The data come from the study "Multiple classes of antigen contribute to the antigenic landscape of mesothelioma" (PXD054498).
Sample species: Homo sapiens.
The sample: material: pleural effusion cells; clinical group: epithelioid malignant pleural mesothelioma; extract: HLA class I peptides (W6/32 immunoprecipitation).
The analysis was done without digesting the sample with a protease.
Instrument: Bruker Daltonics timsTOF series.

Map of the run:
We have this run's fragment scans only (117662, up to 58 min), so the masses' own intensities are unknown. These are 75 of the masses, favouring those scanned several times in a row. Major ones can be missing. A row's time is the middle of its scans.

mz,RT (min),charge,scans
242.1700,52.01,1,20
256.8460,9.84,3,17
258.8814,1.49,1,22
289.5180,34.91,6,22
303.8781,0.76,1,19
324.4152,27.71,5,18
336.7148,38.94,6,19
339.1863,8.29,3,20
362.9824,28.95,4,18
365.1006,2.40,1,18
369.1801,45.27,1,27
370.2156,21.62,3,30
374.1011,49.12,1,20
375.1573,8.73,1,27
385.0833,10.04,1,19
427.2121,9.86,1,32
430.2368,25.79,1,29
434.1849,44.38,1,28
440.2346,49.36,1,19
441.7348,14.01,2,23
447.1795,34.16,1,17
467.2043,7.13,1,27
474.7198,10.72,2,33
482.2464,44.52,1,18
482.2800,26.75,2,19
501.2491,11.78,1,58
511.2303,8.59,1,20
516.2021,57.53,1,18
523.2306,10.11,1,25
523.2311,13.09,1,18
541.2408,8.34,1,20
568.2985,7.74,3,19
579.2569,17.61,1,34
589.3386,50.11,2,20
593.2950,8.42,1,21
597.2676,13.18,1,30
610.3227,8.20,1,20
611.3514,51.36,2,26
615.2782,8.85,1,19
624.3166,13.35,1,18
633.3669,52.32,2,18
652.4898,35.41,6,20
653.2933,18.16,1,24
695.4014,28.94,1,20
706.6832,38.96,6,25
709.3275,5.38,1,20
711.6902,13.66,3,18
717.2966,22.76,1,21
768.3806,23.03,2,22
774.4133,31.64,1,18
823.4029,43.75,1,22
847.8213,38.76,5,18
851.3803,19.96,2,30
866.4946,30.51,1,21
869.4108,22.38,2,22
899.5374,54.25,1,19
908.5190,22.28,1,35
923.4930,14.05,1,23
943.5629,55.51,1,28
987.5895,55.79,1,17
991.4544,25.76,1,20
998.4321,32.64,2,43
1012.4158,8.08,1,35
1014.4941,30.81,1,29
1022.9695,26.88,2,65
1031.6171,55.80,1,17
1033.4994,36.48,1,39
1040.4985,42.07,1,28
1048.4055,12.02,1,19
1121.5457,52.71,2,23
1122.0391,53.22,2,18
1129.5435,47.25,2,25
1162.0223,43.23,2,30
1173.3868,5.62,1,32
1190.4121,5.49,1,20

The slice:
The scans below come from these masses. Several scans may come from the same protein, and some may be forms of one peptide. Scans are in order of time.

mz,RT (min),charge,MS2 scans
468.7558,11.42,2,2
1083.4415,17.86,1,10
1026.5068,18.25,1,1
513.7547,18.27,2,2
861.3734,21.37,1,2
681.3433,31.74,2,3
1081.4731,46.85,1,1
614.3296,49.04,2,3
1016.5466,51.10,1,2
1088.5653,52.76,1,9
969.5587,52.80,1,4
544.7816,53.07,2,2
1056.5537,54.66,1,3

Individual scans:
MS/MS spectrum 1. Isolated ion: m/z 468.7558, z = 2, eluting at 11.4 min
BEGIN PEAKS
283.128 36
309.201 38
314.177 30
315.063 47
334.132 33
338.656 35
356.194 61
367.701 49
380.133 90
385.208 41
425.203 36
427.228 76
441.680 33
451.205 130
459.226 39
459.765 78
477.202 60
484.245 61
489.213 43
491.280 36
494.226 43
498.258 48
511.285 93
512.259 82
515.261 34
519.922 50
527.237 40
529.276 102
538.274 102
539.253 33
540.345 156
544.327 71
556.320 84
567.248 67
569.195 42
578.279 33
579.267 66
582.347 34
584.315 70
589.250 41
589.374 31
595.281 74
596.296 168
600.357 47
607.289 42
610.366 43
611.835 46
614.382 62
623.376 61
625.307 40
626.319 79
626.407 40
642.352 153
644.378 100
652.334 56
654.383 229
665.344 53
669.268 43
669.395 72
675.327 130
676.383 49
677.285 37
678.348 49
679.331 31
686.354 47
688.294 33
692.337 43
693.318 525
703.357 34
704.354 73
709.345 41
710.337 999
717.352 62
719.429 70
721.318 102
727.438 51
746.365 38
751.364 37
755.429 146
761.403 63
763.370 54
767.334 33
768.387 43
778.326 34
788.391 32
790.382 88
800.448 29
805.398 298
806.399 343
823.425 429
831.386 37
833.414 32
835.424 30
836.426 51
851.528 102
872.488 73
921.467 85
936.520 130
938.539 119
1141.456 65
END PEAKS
Explained peaks:
y6 710.337
y6-NH3 693.318
y7 823.425
y7-NH3 806.399
y7-H2O 805.398
b6 654.383
y5 596.296
b5 540.345
b7 755.429
y3-NH3 380.133
y5-NH3 579.267
a7 727.438
y6-H2O 692.337
y2 283.128
y5-H2O 578.279
internal NKA 314.177
Proposed sequence: LLNKANTY, fairly high, 95%
Protein: Kelch-like protein 2 (KLHL2, O95198)

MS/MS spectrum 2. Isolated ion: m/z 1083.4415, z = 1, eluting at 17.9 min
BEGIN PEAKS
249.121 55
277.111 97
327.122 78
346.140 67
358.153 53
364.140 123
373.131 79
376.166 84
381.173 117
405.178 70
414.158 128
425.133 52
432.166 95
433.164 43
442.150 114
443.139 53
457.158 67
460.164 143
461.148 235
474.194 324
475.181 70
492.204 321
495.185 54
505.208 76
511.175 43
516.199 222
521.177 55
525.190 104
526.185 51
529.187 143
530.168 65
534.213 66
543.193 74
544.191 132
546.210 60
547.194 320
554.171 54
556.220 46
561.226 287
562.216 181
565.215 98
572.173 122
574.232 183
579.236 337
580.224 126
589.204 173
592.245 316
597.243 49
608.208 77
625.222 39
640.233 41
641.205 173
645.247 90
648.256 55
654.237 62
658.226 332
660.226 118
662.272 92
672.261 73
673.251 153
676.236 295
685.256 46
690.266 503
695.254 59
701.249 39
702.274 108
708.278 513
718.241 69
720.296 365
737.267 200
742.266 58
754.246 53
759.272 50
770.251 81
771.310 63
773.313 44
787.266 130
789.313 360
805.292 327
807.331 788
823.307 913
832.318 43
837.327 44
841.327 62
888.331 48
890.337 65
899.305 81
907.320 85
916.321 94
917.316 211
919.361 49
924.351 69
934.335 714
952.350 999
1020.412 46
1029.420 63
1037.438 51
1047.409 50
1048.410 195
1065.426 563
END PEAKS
Explained peaks:
b8 952.350
b7 823.307
y7 807.331
b8-H2O 934.335
p-H2O 1065.426
b6 708.278
b6-H2O 690.266
y6 720.296
y7-H2O 789.313
b5 579.236
b7-H2O 805.292
b4-H2O 474.194
b4 492.204
y5 592.245
b5-H2O 561.226
internal SEDE 461.148
y5-H2O 574.232
b5-NH3 562.216
internal QSED 460.164
b3 364.140
y6-H2O 702.274
b2 277.111
internal ESQS 432.166
y3 376.166
y4 505.208
b4-NH3 475.181
a8 924.351
a2 249.121
y3-H2O 358.153
y8-NH3 919.361
internal ESQS isotope 433.164
Proposed sequence: FESQSEDEL, high, 99%
Protein: X-ray repair cross-complementing protein 6 (XRCC6, P12956)

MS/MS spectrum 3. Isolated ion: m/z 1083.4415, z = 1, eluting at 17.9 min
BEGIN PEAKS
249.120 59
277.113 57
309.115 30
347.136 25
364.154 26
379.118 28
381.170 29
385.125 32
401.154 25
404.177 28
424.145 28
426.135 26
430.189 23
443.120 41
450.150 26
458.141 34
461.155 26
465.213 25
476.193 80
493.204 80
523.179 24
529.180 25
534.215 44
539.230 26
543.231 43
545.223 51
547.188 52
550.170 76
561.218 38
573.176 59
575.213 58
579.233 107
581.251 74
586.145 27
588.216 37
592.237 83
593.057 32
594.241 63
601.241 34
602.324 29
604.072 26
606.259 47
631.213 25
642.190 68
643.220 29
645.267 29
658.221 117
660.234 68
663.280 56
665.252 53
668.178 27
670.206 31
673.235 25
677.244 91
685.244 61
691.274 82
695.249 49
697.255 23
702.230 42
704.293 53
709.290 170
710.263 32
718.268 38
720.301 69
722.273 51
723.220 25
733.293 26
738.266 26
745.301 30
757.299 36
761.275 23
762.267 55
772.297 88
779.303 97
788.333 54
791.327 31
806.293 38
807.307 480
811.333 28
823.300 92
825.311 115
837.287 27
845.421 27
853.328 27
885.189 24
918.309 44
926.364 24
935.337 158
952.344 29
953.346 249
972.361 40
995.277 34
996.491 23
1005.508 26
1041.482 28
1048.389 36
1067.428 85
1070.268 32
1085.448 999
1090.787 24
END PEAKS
Same precursor as scan 2 and at about the same time. Shared peaks include scan 2's b2, b5, b7, b8, y5 and y6.
Explained peaks:
y7 807.307
b8-NH3 935.337
b5 579.233
b7 823.300
y5 592.237
y6 720.301
a2 249.120
b2 277.113
b7-NH3 806.293
b5-H2O 561.218
b8 952.344
b3 364.154
Proposed sequence: FESQSEDEL, high, 99%
Protein: X-ray repair cross-complementing protein 6 (XRCC6, P12956)

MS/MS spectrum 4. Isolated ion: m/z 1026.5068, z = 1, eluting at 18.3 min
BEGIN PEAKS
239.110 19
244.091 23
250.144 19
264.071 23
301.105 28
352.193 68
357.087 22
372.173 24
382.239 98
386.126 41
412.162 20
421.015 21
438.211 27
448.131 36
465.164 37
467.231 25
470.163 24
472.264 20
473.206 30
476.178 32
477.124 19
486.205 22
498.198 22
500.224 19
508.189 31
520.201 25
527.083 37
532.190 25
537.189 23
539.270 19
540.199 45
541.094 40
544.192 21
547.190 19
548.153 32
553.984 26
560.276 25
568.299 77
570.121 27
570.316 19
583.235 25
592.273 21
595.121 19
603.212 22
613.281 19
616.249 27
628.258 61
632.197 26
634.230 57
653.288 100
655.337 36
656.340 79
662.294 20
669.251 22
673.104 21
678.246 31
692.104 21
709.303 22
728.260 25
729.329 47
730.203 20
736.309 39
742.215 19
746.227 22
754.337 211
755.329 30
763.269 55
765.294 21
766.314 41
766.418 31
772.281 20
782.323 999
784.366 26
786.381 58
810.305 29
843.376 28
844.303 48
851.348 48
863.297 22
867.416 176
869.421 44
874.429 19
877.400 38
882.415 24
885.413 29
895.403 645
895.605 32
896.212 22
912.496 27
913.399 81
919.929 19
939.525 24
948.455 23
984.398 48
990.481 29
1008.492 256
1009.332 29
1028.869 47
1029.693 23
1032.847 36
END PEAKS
Explained peaks:
b7 782.323
b8 895.403
p-H2O 1008.492
a8 867.416
y3 382.239
y8 913.399
y5 568.299
b8-H2O 877.400
y6 655.337
y7 784.366
b3 372.173
b5-H2O 498.198
Proposed sequence: IEESGEHII, high, 99%
Protein: Elongation factor 2 (EEF2, P13639)

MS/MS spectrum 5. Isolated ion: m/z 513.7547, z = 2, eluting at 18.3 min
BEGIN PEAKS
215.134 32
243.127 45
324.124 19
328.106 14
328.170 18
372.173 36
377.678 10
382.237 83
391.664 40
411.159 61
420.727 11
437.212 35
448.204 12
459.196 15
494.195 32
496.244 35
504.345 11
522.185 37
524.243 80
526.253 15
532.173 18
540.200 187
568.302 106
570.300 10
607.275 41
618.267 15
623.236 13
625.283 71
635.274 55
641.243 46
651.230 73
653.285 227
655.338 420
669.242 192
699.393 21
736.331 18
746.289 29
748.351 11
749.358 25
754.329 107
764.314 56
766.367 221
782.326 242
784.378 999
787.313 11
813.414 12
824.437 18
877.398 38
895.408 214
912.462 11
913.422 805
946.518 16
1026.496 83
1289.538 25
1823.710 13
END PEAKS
The same neutral mass as scan 4, in a different charge state and at about the same time. The peaks in common include that scan's b3, b7, b8, y3, y5, y6 and y7.
Explained peaks:
y7 784.378
y8 913.422
y6 655.338
b7 782.326
y7-H2O 766.367
b8 895.408
a7 754.329
y5 568.302
p 1026.496
y3 382.237
internal SGEH 411.159
b7-H2O 764.314
b2 243.127
b7++ 391.664
b8-H2O 877.398
b3 372.173
internal GEHI 437.212
a2 215.134
internal GEH 324.124
y6++ 328.170
b4 459.196
b8++ 448.204
Proposed sequence: IEESGEHII, high, 99%
Protein: Elongation factor 2 (EEF2, P13639)

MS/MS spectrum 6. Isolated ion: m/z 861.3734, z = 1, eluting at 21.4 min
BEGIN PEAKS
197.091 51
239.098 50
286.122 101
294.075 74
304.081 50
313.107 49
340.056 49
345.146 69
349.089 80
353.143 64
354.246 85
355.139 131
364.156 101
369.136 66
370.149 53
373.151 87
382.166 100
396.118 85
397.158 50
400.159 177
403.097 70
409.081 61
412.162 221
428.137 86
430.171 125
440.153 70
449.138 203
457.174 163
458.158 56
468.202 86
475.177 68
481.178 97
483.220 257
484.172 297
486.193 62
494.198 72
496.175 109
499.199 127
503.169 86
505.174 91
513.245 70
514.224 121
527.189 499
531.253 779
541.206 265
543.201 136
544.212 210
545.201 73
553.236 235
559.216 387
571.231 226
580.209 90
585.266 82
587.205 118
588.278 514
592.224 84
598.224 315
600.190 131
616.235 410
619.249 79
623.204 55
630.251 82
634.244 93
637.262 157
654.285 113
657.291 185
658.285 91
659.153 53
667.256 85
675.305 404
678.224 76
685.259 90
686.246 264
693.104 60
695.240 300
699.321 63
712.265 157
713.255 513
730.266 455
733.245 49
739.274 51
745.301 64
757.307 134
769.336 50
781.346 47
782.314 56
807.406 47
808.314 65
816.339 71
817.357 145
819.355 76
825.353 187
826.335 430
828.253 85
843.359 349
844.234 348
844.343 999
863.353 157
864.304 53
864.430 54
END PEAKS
Explained peaks:
p-NH3 844.343
y5 531.253
y6 588.278
b8-NH3 713.255
b8 730.266
b7 616.235
y7 675.305
b6 559.216
p-H2O 843.359
b7-H2O 598.224
b6-H2O 541.206
y7-H2O 657.291
internal PMGN 400.159
b8-H2O 712.265
y5-NH3 514.224
internal GPM 286.122
y7-NH3 658.285
internal SGPM 373.151
b4-H2O 313.107
Proposed sequence: GESGPMGNI, high, 99%
Protein: Elongation factor 2 (EEF2, P13639)

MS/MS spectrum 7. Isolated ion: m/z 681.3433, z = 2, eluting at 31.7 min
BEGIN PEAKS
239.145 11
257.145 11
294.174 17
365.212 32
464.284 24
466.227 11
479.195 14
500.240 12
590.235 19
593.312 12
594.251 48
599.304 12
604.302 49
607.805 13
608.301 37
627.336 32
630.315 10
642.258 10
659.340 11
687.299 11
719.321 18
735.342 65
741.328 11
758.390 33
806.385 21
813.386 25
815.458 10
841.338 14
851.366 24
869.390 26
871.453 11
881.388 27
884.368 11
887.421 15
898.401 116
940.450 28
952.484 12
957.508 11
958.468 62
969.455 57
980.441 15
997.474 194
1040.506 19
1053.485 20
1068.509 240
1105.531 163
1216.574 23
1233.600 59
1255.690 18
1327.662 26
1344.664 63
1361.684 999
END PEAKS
Explained peaks:
p 1361.684
b9 1068.509
b8 997.474
y9 1105.531
b7 898.401
b6 735.342
y8 958.468
y10 1233.600
b5 604.302
y10-H2O++ 608.301
y6 758.390
y3 365.212
y5 627.336
y8-H2O 940.450
b7-NH3 881.388
y4 464.284
y10-NH3 1216.574
a9 1040.506
y2 294.174
b8-NH3 980.441
y7 887.421
internal FAEM 479.195
b2-H2O 239.145
Proposed sequence: KQFAEMYVAKF, high, 99%
Protein: Elongation factor 2 (EEF2, P13639)

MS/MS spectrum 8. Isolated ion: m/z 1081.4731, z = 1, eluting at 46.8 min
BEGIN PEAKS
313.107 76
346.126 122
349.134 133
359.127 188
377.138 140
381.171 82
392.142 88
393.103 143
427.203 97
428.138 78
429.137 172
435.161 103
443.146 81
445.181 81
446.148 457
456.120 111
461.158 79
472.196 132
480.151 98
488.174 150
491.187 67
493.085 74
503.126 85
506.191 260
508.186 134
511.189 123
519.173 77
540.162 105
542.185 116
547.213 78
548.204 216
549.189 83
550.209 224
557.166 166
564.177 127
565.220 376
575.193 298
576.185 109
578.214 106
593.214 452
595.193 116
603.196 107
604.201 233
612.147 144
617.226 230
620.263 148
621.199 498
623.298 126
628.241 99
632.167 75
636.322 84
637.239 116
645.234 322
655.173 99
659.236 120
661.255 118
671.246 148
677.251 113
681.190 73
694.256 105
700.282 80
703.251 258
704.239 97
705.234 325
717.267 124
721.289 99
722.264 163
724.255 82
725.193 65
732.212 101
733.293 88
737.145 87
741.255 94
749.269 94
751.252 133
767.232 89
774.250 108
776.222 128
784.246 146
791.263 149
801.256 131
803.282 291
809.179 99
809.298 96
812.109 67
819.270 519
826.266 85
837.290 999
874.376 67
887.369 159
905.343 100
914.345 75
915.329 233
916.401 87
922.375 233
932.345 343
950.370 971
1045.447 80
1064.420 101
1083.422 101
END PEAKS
Explained peaks:
b7 837.290
b8 950.370
b7-H2O 819.270
b4 446.148
b5 593.214
a5 565.220
b8-H2O 932.345
b6-NH3 705.234
b5-H2O 575.193
internal ENDF 506.191
a8 922.375
b6 722.264
internal NDF 377.138
b5-NH3 576.185
a6 694.256
p-NH3 1064.420
b6-H2O 704.239
a7 809.298
internal DFE 392.142
y5 636.322
b4-H2O 428.138
Proposed sequence: SENDFEDLL, fairly high, 90%
Protein: Cyclin-G-associated kinase (GAK, O14976)

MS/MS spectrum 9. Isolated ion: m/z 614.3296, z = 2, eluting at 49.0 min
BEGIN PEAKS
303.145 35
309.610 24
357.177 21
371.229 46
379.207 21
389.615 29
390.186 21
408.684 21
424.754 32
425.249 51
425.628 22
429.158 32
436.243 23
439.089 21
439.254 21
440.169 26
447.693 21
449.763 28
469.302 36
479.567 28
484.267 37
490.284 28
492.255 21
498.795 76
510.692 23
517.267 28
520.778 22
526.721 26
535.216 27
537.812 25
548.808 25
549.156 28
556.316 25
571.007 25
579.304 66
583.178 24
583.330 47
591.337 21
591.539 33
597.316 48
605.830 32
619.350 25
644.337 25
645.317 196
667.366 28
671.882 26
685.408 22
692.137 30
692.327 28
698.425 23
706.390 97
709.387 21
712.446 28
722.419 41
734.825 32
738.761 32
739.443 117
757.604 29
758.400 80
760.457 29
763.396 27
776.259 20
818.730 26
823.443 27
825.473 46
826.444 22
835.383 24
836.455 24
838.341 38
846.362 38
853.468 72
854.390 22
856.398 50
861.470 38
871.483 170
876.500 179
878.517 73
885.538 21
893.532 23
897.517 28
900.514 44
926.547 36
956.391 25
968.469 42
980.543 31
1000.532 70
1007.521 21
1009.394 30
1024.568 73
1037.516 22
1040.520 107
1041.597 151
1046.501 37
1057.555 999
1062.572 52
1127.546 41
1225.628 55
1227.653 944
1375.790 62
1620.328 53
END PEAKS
Explained peaks:
y8 1057.555
p 1227.653
y4 645.317
b8 876.500
y6 871.483
b7 739.443
y8-NH3 1040.520
y5 758.400
y7 1000.532
b6 583.330
b7-NH3 722.419
p-NH3++ 605.830
y6++ 436.243
y8-NH3++ 520.778
b4 357.177
y7-NH3++ 492.255
Proposed sequence: AVGELLRHFW, high, 99%
Protein: General transcription factor IIH subunit 1 (GTF2H1, P32780)

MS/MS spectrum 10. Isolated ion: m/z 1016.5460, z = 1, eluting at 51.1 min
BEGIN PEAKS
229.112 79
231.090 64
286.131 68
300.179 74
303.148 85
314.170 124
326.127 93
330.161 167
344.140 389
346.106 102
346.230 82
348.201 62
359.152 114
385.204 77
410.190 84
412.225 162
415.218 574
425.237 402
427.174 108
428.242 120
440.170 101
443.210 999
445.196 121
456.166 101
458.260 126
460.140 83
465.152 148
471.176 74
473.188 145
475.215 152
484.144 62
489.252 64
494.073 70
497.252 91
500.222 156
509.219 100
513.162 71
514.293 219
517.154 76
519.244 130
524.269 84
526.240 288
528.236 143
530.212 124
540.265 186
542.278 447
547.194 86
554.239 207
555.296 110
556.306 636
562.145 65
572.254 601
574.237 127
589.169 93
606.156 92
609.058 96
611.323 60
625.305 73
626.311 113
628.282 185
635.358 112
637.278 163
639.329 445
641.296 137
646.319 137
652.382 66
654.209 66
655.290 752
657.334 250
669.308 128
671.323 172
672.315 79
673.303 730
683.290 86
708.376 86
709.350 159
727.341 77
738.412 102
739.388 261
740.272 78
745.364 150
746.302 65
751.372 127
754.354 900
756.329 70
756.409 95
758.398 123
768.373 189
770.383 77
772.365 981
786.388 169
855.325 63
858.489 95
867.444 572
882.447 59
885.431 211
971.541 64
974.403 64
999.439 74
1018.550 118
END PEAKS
Explained peaks:
b4 443.210
b7 772.365
b7-H2O 754.354
a4 415.218
b8-H2O 867.444
b5 542.278
b3 344.140
b8 885.431
b6 671.323
internal VET 330.161
internal DVV 314.170
b5-H2O 524.269
y3 346.230
b2 229.112
b6 isotope 672.315
Proposed sequence: VEDVVETLL, very low, 30% or anything else, medium, 70%
Protein: Protein FAN (NSMAF, Q92636), if the peptide is right

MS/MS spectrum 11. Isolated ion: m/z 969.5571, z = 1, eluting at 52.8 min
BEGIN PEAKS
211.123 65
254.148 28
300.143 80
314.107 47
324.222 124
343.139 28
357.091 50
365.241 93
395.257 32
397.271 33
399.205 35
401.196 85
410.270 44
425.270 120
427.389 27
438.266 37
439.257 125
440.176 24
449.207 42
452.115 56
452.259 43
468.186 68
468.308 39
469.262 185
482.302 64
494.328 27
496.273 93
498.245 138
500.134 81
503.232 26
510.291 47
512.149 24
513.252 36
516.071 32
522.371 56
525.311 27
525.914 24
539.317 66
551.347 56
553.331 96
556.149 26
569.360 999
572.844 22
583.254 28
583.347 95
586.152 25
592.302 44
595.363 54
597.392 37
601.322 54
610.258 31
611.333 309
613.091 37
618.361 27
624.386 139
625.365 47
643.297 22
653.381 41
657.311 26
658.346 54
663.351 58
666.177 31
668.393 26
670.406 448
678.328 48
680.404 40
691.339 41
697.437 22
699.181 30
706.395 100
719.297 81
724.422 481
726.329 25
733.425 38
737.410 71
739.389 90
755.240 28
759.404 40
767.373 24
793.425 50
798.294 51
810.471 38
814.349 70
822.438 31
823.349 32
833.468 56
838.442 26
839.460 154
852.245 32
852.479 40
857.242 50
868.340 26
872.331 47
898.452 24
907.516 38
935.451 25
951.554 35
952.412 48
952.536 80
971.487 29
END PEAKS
Explained peaks:
y5 569.360
b7 724.422
y6 670.406
b6 611.333
b5 498.245
internal PIL 324.222
internal LTPI 425.270
b7-H2O 706.395
a6 583.347
b4 401.196
p-NH3 952.536
y6-NH3 653.381
p-H2O 951.554
Proposed sequence: GELTPILVQ, low, 50% or AEVTPLLNL, low, 40%
The fragments do not clearly separate these candidates.

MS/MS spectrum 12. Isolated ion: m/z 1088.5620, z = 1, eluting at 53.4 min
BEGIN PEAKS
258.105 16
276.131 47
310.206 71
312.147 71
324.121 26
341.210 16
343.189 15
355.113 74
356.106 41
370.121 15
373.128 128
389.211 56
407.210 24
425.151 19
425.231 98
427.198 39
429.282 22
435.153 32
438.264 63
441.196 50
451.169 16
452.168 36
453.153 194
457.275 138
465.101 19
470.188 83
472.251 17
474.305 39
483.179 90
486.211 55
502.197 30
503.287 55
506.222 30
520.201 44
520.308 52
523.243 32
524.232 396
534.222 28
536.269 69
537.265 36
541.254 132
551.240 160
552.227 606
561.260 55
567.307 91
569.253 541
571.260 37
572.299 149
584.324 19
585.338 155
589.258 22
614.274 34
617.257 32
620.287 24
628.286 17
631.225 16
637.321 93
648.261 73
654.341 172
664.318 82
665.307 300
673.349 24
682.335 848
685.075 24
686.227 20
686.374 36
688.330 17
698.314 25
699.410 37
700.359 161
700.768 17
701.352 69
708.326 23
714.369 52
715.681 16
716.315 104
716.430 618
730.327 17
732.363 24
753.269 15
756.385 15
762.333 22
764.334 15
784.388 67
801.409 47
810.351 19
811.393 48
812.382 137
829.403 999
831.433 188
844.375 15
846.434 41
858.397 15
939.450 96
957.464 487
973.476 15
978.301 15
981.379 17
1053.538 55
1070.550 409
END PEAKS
Explained peaks:
b7 829.403
b6 682.335
y6 716.430
b5-NH3 552.227
b5 569.253
b8 957.464
p-H2O 1070.550
b6-NH3 665.307
b4-NH3 453.153
a6 654.341
b5-H2O 551.240
internal PVLFQ 585.338
internal PVLF 457.275
b7-NH3 812.382
a5 541.254
b3 373.128
internal DPVL 425.231
b8-H2O 939.450
b4 470.188
b6-H2O 664.318
internal PVL 310.206
y3-H2O 389.211
y4-NH3 503.287
y4 520.308
internal EDPV 441.196
b7-H2O 811.393
a7 801.409
internal FQ 276.131
y6-NH3 699.410
b4-H2O 452.168
b2 258.105
Proposed sequence: QEDPVLFQL, high, 99%
Protein: General transcription factor IIH subunit 1 (GTF2H1, P32780)

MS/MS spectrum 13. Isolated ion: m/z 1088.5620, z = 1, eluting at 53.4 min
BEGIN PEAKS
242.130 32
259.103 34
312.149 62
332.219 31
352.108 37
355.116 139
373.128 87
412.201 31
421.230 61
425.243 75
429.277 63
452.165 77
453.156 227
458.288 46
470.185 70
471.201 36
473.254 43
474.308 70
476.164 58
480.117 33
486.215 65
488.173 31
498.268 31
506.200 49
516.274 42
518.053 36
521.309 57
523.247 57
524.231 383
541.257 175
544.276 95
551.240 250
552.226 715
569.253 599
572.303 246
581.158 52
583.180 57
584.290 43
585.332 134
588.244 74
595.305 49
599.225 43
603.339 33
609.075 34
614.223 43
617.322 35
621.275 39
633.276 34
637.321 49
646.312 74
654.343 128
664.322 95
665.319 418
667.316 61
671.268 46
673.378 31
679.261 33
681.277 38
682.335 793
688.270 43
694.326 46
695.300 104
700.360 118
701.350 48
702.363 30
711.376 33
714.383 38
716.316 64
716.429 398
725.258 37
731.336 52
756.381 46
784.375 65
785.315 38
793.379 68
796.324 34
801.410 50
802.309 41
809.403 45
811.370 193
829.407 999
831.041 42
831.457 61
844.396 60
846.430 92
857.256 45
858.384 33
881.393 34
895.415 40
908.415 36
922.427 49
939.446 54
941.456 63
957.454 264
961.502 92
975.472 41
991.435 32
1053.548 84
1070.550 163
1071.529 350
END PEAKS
Same precursor as scan 12 and at about the same time. The peaks in common include scan 12's b3, b4, b5, b6, b7, b8 and y6.
Explained peaks:
b7 829.407
b6 682.335
b5-NH3 552.226
b5 569.253
y6 716.429
p-NH3 1071.529
b8 957.454
b5-H2O 551.240
b4-NH3 453.156
a5 541.257
p-H2O 1070.550
internal PVLFQ 585.332
a6 654.343
b6-H2O 664.322
b3 373.128
internal DPVL 425.243
b4 470.185
internal DPV 312.149
y7 831.457
b8-H2O 939.446
a7 801.410
Proposed sequence: QEDPVLFQL, high, 99%
Protein: General transcription factor IIH subunit 1 (GTF2H1, P32780)

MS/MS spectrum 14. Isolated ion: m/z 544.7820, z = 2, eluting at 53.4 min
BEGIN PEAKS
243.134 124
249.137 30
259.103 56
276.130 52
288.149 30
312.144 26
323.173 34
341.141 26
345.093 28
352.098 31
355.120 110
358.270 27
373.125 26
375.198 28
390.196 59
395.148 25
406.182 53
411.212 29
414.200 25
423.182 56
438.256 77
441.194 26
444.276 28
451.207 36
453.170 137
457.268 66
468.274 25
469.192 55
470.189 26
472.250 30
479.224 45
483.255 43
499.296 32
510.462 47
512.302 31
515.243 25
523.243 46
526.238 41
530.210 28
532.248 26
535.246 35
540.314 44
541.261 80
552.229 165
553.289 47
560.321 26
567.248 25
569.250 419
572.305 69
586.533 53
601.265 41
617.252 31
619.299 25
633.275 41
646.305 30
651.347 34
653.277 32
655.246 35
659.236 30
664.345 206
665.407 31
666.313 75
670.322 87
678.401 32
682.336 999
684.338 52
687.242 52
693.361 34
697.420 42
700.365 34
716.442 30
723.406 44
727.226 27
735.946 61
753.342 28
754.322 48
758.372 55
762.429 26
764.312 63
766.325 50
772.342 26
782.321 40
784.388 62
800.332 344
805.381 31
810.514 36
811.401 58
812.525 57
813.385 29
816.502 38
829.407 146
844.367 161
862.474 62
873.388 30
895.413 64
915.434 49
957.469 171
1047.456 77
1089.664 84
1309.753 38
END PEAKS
The same neutral mass as scan 12, at another charge and at about the same time. The peaks in common include scan 12's b3, b4, b5, b6, b7, b8 and y6.
Explained peaks:
b6 682.336
b5 569.250
b6-H2O 664.345
b8 957.469
b5-NH3 552.229
b7 829.407
b4-NH3 453.170
y2-NH3 243.134
b3-H2O 355.120
a5 541.261
y3-NH3 390.196
b7-H2O 811.401
internal FQ 276.130
y6 716.442
b4 470.189
internal EDPV 441.194
b3 373.125
Proposed sequence: QEDPVLFQL, high, 99%
Protein: General transcription factor IIH subunit 1 (GTF2H1, P32780)

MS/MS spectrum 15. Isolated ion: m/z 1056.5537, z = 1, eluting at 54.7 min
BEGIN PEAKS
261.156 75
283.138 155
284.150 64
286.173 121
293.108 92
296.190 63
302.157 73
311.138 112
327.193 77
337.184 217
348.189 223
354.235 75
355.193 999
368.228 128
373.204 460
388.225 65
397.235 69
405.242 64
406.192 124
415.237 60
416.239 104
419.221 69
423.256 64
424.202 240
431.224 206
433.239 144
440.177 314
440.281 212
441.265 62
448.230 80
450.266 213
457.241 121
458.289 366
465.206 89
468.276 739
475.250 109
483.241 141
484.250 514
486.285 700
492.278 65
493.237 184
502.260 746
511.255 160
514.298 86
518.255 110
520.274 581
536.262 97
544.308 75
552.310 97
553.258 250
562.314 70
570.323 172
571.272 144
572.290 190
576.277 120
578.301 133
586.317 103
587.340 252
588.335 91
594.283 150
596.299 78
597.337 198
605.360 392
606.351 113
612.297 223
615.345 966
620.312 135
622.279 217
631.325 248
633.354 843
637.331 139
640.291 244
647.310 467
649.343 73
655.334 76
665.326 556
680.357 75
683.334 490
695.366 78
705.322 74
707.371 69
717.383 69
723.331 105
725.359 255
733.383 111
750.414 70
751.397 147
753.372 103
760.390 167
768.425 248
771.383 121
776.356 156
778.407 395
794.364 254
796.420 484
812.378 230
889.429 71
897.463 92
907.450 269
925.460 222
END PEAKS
Explained peaks:
b4-H2O 355.193
b6-H2O 615.345
b6 633.354
b5-H2O 468.276
b5 486.285
b7 796.420
b4 373.204
b7-H2O 778.407
a6 605.360
a5 458.289
internal FYE 440.177
b8-H2O 907.450
y4-H2O 553.258
a7 768.425
y3 424.202
internal SLF 348.189
b8 925.460
internal SLFY 511.255
y4 571.272
y3-H2O 406.192
b3 286.173
y6 771.383
y6-H2O 753.372
a8 897.463
Proposed sequence: TAISLFYEL, high, 99%
Protein: Elongation factor 2 (EEF2, P13639)

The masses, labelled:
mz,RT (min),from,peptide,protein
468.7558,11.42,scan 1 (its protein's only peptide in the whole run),LLNKANTY,KLHL2 (rests on one peptide)
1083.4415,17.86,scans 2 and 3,FESQSEDEL,XRCC6
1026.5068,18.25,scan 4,IEESGEHII,EEF2
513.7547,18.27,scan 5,IEESGEHII,EEF2
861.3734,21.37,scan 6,GESGPMGNI,EEF2
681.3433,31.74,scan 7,KQFAEMYVAKF,EEF2
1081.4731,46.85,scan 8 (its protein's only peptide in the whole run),SENDFEDLL,GAK (rests on one peptide)
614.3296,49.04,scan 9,AVGELLRHFW,GTF2H1
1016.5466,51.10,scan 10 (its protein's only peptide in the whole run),VEDVVETLL (only a guess),"NSMAF, if the peptide is right (rests on one peptide)"
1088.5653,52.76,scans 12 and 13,QEDPVLFQL,GTF2H1
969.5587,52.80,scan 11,GELTPILVQ (uncertain),-
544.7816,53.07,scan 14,QEDPVLFQL,GTF2H1
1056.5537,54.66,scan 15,TAISLFYEL,EEF2

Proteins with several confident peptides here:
- Scans 4, 5, 6, 7 and 15: 4 peptides of Elongation factor 2 (EEF2, P13639). These scans cover residues 73-81, 195-203, 226-236 and 538-546 of its 858 residues.
- Scans 9, 12, 13 and 14: 2 peptides of General transcription factor IIH subunit 1 (GTF2H1, P32780). These scans cover residues 119-127 and 467-476 of its 548 residues.